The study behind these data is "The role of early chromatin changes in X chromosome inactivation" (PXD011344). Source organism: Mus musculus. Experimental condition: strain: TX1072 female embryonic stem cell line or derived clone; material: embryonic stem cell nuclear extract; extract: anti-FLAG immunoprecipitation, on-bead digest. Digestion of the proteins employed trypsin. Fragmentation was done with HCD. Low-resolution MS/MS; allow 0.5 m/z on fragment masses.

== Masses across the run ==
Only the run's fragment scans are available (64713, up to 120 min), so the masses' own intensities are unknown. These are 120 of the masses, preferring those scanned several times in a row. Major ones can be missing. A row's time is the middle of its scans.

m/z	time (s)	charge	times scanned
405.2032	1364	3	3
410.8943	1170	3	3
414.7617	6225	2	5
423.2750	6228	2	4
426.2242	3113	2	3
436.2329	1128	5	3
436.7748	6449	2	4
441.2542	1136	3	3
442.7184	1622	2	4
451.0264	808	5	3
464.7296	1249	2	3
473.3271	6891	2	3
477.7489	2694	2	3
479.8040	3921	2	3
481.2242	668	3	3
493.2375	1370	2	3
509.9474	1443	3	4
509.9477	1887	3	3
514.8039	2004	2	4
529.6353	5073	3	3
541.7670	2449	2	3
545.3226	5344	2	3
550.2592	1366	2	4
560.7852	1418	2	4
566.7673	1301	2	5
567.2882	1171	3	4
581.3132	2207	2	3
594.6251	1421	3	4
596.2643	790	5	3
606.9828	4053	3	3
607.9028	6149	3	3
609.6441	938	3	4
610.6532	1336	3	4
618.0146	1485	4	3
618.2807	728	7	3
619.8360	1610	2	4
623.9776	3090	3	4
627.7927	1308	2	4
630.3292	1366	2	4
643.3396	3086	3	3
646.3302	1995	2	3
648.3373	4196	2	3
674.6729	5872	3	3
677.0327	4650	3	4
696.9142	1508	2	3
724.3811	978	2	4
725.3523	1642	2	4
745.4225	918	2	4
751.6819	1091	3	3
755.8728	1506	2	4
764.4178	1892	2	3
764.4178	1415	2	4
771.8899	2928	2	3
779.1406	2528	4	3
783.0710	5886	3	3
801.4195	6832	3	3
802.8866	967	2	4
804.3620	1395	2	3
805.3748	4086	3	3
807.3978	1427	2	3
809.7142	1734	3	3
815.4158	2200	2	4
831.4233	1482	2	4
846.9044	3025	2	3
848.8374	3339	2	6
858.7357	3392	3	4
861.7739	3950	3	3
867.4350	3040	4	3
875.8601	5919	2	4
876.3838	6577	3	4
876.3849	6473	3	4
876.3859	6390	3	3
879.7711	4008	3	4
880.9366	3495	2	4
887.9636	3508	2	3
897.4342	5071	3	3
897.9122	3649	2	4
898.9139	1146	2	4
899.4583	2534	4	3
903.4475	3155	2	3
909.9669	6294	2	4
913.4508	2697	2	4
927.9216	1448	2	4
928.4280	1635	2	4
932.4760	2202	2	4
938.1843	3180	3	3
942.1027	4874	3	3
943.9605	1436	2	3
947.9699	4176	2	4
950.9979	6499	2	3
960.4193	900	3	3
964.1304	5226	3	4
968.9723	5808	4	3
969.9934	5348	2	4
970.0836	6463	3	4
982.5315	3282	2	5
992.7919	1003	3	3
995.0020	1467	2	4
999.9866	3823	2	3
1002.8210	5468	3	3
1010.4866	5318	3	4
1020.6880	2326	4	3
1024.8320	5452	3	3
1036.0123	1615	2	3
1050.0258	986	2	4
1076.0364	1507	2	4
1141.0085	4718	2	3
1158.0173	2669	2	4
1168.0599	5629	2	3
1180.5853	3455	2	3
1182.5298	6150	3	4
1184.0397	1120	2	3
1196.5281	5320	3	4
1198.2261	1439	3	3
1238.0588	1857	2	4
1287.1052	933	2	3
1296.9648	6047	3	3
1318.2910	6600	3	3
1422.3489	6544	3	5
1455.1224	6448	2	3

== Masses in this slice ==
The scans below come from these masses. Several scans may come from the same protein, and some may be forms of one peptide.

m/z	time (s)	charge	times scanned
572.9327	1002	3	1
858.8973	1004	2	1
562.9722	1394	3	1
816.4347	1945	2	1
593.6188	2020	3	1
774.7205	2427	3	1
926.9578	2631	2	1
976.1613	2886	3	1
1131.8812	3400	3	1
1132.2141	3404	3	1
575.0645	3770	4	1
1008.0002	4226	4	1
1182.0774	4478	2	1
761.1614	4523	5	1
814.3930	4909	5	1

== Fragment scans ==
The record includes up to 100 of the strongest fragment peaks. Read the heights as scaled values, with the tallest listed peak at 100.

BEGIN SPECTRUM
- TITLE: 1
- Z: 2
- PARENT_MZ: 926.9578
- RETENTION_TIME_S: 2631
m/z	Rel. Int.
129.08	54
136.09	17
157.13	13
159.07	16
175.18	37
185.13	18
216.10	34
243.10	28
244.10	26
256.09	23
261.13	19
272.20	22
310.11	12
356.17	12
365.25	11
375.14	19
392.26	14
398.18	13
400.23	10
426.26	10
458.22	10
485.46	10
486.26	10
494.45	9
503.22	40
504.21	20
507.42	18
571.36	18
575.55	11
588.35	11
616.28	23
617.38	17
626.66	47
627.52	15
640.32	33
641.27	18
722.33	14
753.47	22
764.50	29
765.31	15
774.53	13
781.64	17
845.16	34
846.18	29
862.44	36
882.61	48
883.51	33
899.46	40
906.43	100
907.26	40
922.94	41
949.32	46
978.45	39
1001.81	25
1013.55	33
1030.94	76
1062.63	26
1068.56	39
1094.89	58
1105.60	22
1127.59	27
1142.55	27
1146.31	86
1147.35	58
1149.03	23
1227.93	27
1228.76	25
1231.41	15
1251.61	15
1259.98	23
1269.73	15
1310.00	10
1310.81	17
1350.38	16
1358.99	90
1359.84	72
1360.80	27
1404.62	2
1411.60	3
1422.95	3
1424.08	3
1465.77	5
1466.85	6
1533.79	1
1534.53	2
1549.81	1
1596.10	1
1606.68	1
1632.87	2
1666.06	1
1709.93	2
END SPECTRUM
Possible peptides: not identified

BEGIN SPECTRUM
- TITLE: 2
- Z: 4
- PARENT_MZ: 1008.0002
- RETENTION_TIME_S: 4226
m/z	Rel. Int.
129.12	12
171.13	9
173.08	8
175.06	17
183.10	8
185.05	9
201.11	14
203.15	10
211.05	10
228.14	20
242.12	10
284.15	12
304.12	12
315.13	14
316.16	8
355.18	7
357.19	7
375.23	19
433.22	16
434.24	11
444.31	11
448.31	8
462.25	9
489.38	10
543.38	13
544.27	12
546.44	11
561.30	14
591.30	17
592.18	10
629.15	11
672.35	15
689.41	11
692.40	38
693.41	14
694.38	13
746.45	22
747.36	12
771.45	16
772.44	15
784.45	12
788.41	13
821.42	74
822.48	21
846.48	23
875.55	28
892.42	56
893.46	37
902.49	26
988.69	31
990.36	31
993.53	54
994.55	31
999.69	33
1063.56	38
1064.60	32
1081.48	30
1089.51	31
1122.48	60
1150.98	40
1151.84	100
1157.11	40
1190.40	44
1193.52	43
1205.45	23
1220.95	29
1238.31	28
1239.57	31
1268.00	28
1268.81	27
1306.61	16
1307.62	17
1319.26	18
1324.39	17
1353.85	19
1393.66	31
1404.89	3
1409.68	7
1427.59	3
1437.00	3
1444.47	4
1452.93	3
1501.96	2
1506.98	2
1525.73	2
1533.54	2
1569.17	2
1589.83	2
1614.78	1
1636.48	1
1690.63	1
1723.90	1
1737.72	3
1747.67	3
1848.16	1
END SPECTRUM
Possible peptides:
- LNSFVQVEAPEQKGTEAKPGQSNPVSIAETAETCIAER, 99%
Labelled peaks:
y1 175.06
y2 304.12
y3 375.23
y5 591.30
y6 692.40
y7 821.42
y8 892.42
y9 993.53
y10 1122.48
y11 1193.52
y12 1306.61
y13 1393.66
y15 1589.83
y19(2+) 988.69
y31(3+) 1081.48
y33(3+) 1157.11
y36(3+) 1268.00
b2 228.14
b3 315.13
b4 462.25
b5 561.30
b6 689.41
b7 788.41
b23(2+) 1220.95
b24(3+) 846.48
b30(2+) 1569.17
y3-18 357.19
b2-17 211.05
b4-18 444.31
b6-17 672.35
b7-17 771.45
b27-18(2+) 1409.68
b5-18 or b10(2+) 543.38
y6 13C 693.41
y7 13C 822.48
y8 13C 893.46
y9 13C 994.55

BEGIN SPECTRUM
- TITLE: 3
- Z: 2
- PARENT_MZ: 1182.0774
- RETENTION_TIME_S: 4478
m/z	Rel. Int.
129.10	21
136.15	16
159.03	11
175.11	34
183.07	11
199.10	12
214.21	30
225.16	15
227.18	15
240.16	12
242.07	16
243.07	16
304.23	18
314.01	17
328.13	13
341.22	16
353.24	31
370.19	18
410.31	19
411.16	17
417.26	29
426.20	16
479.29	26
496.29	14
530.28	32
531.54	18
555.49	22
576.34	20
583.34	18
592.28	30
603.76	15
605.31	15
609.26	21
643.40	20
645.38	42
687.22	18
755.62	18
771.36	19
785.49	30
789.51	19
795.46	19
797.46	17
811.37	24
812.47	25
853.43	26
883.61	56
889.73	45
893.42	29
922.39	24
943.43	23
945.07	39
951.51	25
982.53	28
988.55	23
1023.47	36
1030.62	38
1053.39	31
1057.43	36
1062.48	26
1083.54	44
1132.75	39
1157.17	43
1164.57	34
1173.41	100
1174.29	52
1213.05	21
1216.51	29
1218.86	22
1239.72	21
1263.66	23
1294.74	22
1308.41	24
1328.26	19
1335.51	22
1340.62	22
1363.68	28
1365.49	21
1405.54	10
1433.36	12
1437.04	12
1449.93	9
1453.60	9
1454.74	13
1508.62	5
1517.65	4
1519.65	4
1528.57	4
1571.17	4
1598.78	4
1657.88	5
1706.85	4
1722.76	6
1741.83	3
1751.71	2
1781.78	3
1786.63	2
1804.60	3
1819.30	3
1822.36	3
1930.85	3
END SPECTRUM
Possible peptides:
- QLQGSIEDETMTSGQIDLLER, 99%
Labelled peaks:
y1 175.11
y2 304.23
y3 417.26
y4 530.28
y5 645.38
y8 943.43
y9 1030.62
y12 1363.68
b2 242.07
b3 370.19
b2-17 225.16
b3-17 353.24
b4-17 410.31
b5-18 496.29
b6-18 609.26
b8-18 853.43
b9-18 982.53
b10-18 1083.54
a2 214.21
precursor-18(2+) 1173.41

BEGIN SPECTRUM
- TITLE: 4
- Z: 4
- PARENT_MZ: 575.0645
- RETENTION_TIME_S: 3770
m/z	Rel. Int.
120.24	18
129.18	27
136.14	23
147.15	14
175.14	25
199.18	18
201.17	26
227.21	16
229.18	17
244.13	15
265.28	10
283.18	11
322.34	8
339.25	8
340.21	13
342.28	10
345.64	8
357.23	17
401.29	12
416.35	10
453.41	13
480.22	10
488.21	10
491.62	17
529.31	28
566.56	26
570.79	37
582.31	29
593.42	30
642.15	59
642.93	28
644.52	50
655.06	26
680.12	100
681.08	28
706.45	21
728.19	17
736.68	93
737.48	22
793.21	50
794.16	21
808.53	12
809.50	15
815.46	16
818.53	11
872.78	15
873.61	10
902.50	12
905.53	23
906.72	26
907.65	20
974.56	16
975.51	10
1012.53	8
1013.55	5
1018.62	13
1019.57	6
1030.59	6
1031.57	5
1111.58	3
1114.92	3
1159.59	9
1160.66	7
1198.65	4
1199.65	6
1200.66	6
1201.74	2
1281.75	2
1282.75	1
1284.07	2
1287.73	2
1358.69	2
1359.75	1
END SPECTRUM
Possible peptides:
- QDLQDLLIAKEEQEDLLRK, 99%
Labelled peaks:
y1 147.15
y3 416.35
y4 529.31
y4(2+) 265.28
y8 1030.59
y9 1159.59
y10 1287.73
y11 1358.69
y11(2+) 680.12
y12(2+) 736.68
y12(3+) 491.62
y13(2+) 793.21
b2 244.13
b3 357.23
y1-18 129.18
y8-18 1012.53
y17-18(2+) 1018.62
b3-18 339.25
b3-17 340.21
b5-18 582.31
b7-18 808.53
b7-17 809.50
b14-18(2+) 818.53
y5 or y10(2+) 644.52
precursor-18(4+) 570.79
y9 13C 1160.66
y11 13C 1359.75

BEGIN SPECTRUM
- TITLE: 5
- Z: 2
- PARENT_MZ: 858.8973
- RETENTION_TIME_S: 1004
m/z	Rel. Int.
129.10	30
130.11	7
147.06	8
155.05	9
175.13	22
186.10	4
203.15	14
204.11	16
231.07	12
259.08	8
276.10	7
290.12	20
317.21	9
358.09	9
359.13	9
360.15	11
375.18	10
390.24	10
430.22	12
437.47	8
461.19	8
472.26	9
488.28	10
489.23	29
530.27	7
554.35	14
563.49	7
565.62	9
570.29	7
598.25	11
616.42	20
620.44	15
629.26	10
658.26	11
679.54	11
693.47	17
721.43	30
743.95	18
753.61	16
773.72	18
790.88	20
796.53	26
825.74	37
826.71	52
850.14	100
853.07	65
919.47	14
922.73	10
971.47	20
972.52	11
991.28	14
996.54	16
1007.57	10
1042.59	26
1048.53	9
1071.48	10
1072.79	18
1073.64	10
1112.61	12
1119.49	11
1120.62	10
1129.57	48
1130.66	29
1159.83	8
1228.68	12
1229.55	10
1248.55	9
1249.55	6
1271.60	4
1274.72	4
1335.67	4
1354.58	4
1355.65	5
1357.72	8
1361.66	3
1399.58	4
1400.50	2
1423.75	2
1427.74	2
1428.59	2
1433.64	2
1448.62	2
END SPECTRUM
Possible peptides:
- VMEEVSAIHTSQDDR, 99%
Labelled peaks:
y1 175.13
y2 290.12
y5 620.44
y6 721.43
y8 971.47
y9 1042.59
y10 1129.57
y11 1228.68
y12 1357.72
y12(2+) 679.54
y13(2+) 743.95
b2 231.07
b3 360.15
b4 489.23
b9 996.54
b13 1427.74
b4-17 472.26
b5-18 570.29
a2 203.15
a4 461.19
precursor-18(2+) 850.14
y8 13C 972.52
y10 13C 1130.66
y11 13C 1229.55
b13 13C 1428.59

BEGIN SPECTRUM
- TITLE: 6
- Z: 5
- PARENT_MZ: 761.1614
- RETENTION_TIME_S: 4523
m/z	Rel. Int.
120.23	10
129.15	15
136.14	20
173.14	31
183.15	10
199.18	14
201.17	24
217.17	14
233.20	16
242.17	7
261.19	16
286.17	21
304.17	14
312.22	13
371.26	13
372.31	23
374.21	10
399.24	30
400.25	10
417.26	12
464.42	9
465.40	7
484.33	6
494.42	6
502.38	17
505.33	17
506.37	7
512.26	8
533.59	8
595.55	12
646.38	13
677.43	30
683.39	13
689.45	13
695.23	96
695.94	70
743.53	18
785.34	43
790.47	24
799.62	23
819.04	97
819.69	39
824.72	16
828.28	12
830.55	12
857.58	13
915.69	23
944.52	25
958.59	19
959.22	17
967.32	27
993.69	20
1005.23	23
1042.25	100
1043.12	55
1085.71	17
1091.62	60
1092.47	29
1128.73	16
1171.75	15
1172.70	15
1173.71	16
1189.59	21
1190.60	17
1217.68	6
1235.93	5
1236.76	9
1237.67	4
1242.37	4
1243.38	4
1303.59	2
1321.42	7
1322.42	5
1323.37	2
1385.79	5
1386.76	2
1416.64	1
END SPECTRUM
Possible peptides:
- ISESIPYLKEGIESGDPGTDDGRFYFHLGDAMQR at M+1, 30%
- ISESIPYLKEGIESGDPGTDDGR[+0.9840]FYFHLGDAMQR, 30%
- none of these, 40%
Deamidation and a 13C precursor both add about 1 Da.
Labelled peaks (best match):
y4 505.33
y6 677.43
y8(2+) 464.42
y13(2+) 799.62
y17(2+) 993.69
y18(2+) 1042.25
y18(3+) 695.23
y21(2+) 1171.75
y22(2+) 1235.93
y22(3+) 824.72
y24(2+) 1321.42
y25(2+) 1385.79
y29(3+) 1091.62
b2 201.17
b4 417.26
b11 1217.68
b26(3+) 959.22
y2-17 286.17
b2-18 183.15
b3-18 312.22
b4-18 399.24
b5-18 512.26
a2 173.14
a5 502.38
y7 or b7 790.47
imm(F) 120.23
imm(Y) 136.14
b4-18 13C 400.25
y4 13C 506.37

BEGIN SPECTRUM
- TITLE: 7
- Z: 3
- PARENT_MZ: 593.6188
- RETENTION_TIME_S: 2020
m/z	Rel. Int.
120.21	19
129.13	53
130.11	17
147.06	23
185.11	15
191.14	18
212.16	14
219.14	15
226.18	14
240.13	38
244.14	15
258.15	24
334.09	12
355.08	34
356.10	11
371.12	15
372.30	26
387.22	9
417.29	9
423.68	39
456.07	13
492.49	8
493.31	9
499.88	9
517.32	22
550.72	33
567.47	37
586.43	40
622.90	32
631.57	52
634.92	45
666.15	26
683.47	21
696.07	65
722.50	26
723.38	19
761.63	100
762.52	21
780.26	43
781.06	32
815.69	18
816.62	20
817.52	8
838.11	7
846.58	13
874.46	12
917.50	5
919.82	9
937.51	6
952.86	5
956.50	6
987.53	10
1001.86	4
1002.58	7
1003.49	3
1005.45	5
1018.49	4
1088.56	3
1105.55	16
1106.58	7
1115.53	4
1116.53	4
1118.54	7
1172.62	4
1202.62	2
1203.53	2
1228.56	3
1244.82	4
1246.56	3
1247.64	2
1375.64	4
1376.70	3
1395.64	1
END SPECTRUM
Possible peptides:
- EQMEQMRSELLQEK, 99%
Labelled peaks:
y1 147.06
y4 517.32
y7 846.58
y7(2+) 423.68
y8 1002.58
y9(2+) 567.47
y10(2+) 631.57
y11(2+) 696.07
y12(2+) 761.63
y13(3+) 550.72
b2 258.15
b11 1375.64
y1-18 129.13
y3-17 387.22
y9-18 1115.53
y9-17 1116.53
b2-18 240.13
b3-18 371.12
y13-18(2+) or b13(2+) 816.62
y8 13C 1003.49
b11 13C 1376.70

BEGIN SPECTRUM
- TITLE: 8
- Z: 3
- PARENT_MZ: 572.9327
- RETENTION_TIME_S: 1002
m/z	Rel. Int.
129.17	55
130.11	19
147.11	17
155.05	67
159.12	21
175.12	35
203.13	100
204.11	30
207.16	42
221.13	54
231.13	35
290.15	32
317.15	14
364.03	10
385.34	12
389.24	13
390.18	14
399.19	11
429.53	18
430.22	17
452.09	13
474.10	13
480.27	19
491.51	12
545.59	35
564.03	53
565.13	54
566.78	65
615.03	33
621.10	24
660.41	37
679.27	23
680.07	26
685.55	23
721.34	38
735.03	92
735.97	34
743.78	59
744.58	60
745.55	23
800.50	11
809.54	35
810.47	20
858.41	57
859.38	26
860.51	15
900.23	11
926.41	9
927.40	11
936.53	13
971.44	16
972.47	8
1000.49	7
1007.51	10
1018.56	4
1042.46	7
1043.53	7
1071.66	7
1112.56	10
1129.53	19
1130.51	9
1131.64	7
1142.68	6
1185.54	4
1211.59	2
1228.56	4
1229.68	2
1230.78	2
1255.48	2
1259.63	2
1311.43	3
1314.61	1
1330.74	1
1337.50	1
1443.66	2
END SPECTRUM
The same neutral mass as scan 5, in a different charge state and at about the same time. Shared peaks include that scan's y2, y6, y8, y9, y10, y11, y12(2+) and y13(2+).
Possible peptides:
- VMEEVSAIHTSQDDR, 99%
Labelled peaks:
y1 175.12
y2 290.15
y6 721.34
y7 858.41
y8 971.44
y9 1042.46
y10 1129.53
y10(2+) 565.13
y11 1228.56
y11(2+) 615.03
y12(2+) 679.27
y13(2+) 743.78
y14(2+) 809.54
b2 231.13
y14-18(2+) 800.50
a2 203.13
y8 13C 972.47
y10 13C 1130.51
y11 13C 1229.68

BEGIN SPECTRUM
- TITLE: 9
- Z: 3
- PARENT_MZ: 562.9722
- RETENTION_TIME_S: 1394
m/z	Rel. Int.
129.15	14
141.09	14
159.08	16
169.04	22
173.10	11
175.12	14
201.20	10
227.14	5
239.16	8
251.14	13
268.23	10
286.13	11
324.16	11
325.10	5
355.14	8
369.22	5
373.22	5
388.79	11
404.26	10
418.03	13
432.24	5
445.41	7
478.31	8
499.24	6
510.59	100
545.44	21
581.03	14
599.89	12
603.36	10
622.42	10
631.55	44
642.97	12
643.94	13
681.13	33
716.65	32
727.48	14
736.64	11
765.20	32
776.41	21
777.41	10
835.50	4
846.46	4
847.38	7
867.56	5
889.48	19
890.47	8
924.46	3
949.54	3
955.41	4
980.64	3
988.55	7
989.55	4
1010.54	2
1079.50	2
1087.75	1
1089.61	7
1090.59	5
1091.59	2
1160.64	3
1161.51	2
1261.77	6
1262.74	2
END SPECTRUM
Possible peptides:
- ASPAVTATVLSQEKER, 99%
Labelled peaks:
y1 175.12
y3 432.24
y6 776.41
y6(2+) 388.79
y7 889.48
y7(2+) 445.41
y8 988.55
y9 1089.61
y9(2+) 545.44
y10 1160.64
y10(2+) 581.03
y11 1261.77
y11(2+) 631.55
y12(2+) 681.13
y13(2+) 716.65
y13(3+) 478.31
y14(2+) 765.20
y14(3+) 510.59
b2 159.08
y2-18 286.13
y11-18(2+) 622.42
b2-18 141.09
b11-18 980.64
a6 499.24
y6 13C 777.41
y7 13C 890.47
y8 13C 989.55
y9 13C 1090.59
y10 13C 1161.51
y11 13C 1262.74

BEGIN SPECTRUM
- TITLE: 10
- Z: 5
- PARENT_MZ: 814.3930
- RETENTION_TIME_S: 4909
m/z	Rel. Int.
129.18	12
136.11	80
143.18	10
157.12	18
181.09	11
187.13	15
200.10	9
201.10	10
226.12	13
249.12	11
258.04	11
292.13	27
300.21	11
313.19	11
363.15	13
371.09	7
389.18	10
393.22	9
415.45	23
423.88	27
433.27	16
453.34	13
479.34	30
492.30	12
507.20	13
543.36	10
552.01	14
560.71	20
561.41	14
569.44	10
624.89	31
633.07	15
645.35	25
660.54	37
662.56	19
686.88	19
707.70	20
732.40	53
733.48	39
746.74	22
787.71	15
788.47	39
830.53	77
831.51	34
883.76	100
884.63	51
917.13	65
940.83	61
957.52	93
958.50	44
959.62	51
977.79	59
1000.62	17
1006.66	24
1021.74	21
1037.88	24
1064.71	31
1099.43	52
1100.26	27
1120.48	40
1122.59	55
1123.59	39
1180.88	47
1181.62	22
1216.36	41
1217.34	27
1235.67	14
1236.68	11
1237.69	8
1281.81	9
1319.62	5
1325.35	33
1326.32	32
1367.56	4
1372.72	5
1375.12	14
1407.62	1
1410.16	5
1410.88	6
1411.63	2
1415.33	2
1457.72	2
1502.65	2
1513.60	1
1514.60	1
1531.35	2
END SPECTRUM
Possible peptides:
- LYRPDSPQYQAVSMAYGEHLMQ[+0.9840]EHLYEPAGLVFAR, 80%
- none of these, 20%
Labelled peaks:
y3 393.22
y4 492.30
y6 662.56
y7 733.48
y8 830.53
y9 959.62
y10 1122.59
y11 1235.67
y12 1372.72
y12(2+) 686.88
y17(2+) 1006.66
y19(2+) 1099.43
y20(3+) 787.71
y21(2+) 1216.36
y24(2+) 1375.12
y24(3+) 917.13
y25(2+) 1410.88
y25(3+) 940.83
b3 433.27
b5 645.35
b6 732.40
b7(2+) 415.45
b8 957.52
b8(2+) 479.34
b9 1120.48
b9(2+) 560.71
b10(2+) 624.89
b11 1319.62
b11(2+) 660.54
y1-18 157.12
a2 249.12
imm(Y) 136.11
y8 13C 831.51
b8 13C 958.50
y10 13C 1123.59
y11 13C 1236.68

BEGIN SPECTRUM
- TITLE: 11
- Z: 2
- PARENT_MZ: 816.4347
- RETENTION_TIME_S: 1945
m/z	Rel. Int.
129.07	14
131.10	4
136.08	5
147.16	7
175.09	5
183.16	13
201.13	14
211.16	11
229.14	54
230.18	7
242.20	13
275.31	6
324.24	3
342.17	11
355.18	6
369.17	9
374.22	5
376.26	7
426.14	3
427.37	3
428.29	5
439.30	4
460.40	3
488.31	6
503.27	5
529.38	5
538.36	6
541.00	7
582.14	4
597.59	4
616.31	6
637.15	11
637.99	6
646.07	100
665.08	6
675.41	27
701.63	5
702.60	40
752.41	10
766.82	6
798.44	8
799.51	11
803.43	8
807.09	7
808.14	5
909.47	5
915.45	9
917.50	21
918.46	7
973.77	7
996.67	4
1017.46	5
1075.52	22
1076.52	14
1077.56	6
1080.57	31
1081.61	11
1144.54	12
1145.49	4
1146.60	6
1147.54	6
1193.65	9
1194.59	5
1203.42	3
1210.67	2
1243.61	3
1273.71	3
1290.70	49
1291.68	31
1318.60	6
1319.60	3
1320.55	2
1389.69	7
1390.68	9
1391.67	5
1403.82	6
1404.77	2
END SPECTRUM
Possible peptides:
- MPLPEFTIKHYAGK, 99%
Labelled peaks:
y1 147.16
y3 275.31
y8 917.50
y10 1193.65
y11 1290.70
y11(2+) 646.07
y12 1403.82
y12(2+) 702.60
b2 229.14
b3 342.17
b4 439.30
y1-18 129.07
y7-17 799.51
y11-17 1273.71
b2-18 211.16
b3-18 324.24
b7-18 798.44
a2 201.13
imm(Y) 136.08
y8 13C 918.46
y11 13C 1291.68
y12 13C 1404.77

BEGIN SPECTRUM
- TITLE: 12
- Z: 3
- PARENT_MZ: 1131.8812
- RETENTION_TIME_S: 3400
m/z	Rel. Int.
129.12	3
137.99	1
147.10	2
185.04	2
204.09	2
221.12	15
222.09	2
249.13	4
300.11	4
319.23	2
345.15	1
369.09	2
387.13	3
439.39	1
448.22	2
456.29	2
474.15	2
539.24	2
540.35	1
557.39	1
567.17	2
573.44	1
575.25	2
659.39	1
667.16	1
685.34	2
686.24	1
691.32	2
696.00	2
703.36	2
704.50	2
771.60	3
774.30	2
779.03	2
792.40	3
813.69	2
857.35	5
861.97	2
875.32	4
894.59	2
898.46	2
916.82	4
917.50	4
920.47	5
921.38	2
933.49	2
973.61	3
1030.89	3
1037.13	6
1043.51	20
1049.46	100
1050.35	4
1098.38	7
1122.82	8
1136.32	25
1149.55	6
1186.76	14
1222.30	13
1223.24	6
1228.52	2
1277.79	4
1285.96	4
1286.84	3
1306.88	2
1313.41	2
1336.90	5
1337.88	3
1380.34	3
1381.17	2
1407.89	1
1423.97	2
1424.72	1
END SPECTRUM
Possible peptides:
- TFPSDSSTQATPDLLKGQQELTQQTNEETAK, 99%
Labelled peaks:
y6 691.32
y7 792.40
y8 920.47
y10 1149.55
y16(2+) 916.82
y17(2+) 973.61
y20(2+) 1136.32
y21(2+) 1186.76
y22(2+) 1222.30
y24(2+) 1336.90
y25(2+) 1380.34
y29(3+) 1049.46
y30(3+) 1098.38
b2 249.13
y1-18 129.12
y7-18 774.30
y29-18(3+) 1043.51
b9-18 933.49
a2 221.12
y8 13C 921.38

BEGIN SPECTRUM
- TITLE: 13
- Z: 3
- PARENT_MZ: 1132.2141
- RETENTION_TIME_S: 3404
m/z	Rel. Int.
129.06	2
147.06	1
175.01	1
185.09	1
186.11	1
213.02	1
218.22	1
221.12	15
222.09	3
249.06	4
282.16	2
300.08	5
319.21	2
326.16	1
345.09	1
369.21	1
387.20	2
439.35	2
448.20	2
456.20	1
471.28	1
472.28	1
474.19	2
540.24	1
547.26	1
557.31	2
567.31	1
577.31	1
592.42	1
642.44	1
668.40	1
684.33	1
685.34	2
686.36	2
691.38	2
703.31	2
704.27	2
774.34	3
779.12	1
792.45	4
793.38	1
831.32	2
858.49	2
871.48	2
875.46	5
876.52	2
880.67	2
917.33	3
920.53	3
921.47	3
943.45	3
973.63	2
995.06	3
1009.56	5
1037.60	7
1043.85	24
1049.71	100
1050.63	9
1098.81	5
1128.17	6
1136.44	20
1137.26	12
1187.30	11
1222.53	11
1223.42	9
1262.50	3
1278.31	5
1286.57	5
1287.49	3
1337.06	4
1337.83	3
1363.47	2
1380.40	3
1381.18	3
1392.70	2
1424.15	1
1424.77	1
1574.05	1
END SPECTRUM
Possible peptides:
- TFPSDSSTQATPDLLKGQQELTQQ[+0.9840]TNEETAK, 25%
- TFPSDSSTQATPDLLKGQQELTQ[+0.9840]QTNEETAK, 25%
- TFPSDSSTQATPDLLKGQQ[+0.9840]ELTQQTNEETAK, 15%
- TFPSDSSTQATPDLLKGQ[+0.9840]QELTQQTNEETAK, 15%
- none of these, 20%
These differ only in where the modification sits.
Labelled peaks (best match):
y7 792.45
y8 921.47
y16(2+) 917.33
y20(2+) 1136.44
y21(2+) 1187.30
y22(2+) 1222.53
y23(2+) 1286.57
y24(2+) 1337.06
y30(3+) 1098.81
b2 249.06
y1-18 129.06
y7-18 774.34
y29-18(3+) 1043.85
a2 221.12
y9 or y29(3+) 1049.71
y7 13C 793.38

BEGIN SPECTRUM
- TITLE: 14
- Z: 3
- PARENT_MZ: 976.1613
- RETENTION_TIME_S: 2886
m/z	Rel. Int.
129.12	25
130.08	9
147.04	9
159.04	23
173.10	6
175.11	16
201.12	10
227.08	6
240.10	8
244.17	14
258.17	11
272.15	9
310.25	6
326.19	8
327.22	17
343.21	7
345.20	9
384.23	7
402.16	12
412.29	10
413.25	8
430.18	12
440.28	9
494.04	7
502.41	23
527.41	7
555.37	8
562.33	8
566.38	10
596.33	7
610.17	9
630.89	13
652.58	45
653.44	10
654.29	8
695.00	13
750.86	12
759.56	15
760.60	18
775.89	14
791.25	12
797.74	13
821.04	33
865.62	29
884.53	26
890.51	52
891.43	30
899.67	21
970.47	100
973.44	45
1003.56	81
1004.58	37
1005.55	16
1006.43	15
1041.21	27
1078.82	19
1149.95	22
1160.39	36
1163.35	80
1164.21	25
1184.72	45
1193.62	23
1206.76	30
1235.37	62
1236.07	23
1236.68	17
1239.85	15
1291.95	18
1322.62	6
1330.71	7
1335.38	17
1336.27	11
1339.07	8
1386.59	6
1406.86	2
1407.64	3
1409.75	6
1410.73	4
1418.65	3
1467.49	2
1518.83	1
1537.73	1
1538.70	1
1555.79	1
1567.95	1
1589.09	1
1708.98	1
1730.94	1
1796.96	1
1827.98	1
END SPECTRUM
Possible peptides:
- SGISLGSPFHLTPDQEEKPFTSNKGPR, 99%
Labelled peaks:
y1 175.11
y2 272.15
y9 1003.56
y9(2+) 502.41
y10(2+) 566.38
y11(2+) 630.89
y15(2+) 865.62
y18(2+) 1041.21
y20(2+) 1163.35
y20(3+) 775.89
y21(2+) 1206.76
y22(2+) 1235.37
y23(2+) 1291.95
y24(2+) 1335.38
y24(3+) 890.51
b3 258.17
b4 345.20
b4(2+) 173.10
b14 1409.75
b15 1537.73
b23(2+) 1236.07
b3-18 240.10
b4-18 327.22
b15-18(2+) 760.60
a5 430.18
b5-18 or y4-17 440.28
y7 or y13(2+) 759.56
precursor-18(3+) 970.47
y9 13C 1004.58
b14 13C 1410.73
b15 13C 1538.70

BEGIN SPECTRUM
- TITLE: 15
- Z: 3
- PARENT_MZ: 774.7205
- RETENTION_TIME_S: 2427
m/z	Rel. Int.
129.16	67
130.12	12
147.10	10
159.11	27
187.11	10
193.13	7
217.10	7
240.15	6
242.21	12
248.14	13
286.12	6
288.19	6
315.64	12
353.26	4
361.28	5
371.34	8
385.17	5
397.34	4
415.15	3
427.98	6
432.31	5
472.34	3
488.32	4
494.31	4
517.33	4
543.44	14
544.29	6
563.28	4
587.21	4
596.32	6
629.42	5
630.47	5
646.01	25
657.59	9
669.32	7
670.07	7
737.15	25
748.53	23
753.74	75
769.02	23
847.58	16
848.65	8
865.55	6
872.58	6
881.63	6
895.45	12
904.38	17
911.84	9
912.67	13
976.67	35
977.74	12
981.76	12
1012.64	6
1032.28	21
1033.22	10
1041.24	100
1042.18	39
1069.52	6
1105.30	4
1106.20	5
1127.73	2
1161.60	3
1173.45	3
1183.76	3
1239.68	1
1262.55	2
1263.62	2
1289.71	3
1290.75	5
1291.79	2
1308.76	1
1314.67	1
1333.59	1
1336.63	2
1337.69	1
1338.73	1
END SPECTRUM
Possible peptides:
- LKEEELQDYQRAEEEALTK, 99%
Labelled peaks:
y1 147.10
y2 248.14
y3 361.28
y4 432.31
y11 1337.69
y11(2+) 669.32
y14(2+) 847.58
y15(2+) 911.84
y16(2+) 976.67
y17(2+) 1041.24
y18(2+) 1105.30
y18(3+) 737.15
b2 242.21
b3 371.34
b5 629.42
b5(2+) 315.64
b14(2+) 881.63
b16(2+) 981.76
y1-18 129.16
y4-17 415.15
y5-18 543.44
b3-18 353.26
y17-18(2+) or y17-17(2+) 1032.28
precursor-18(3+) 769.02
y11 13C 1338.73

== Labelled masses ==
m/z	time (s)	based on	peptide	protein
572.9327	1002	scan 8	VMEEVSAIHTSQDDR	Apc
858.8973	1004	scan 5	VMEEVSAIHTSQDDR	Apc
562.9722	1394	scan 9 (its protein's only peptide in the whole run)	ASPAVTATVLSQEKER	Ncor2 (rests on one peptide)
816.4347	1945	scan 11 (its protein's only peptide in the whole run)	MPLPEFTIKHYAGK	Myo15a (rests on one peptide)
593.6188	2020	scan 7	EQMEQMRSELLQEK	Cgnl1
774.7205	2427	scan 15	LKEEELQDYQRAEEEALTK	Cgnl1
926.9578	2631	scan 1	unassigned	-
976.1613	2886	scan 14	SGISLGSPFHLTPDQEEKPFTSNKGPR	Apc
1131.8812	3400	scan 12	TFPSDSSTQATPDLLKGQQELTQQTNEETAK	Cgnl1
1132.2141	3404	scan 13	TFPSDSSTQATPDLLKGQQELTQQ[+0.9840]TNEETAK (site uncertain)	Cgnl1
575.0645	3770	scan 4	QDLQDLLIAKEEQEDLLRK	Cgnl1
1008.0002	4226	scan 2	LNSFVQVEAPEQKGTEAKPGQSNPVSIAETAETCIAER	Apc
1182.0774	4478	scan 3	QLQGSIEDETMTSGQIDLLER	Apc
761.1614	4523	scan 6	ISESIPYLKEGIESGDPGTDDGRFYFHLGDAMQR at M+1 (only a guess)	Asph, if the peptide is right
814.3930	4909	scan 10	LYRPDSPQYQAVSMAYGEHLMQ[+0.9840]EHLYEPAGLVFAR (uncertain)	Elp1, if the peptide is right

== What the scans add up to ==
- Scans 2, 3, 5, 8 and 14: 4 peptides of Adenomatous polyposis coli protein (Apc, Q61315). These scans cover residues 50-70, 888-902, 2140-2166 and 2724-2761 of its 2845 residues.
- Scans 4, 7, 12, 13 and 15: 4 peptides of Cingulin-like protein 1 (Cgnl1, Q6AW69). These scans cover residues 522-552, 733-751, 1012-1030 and 1092-1105 of its 1297 residues.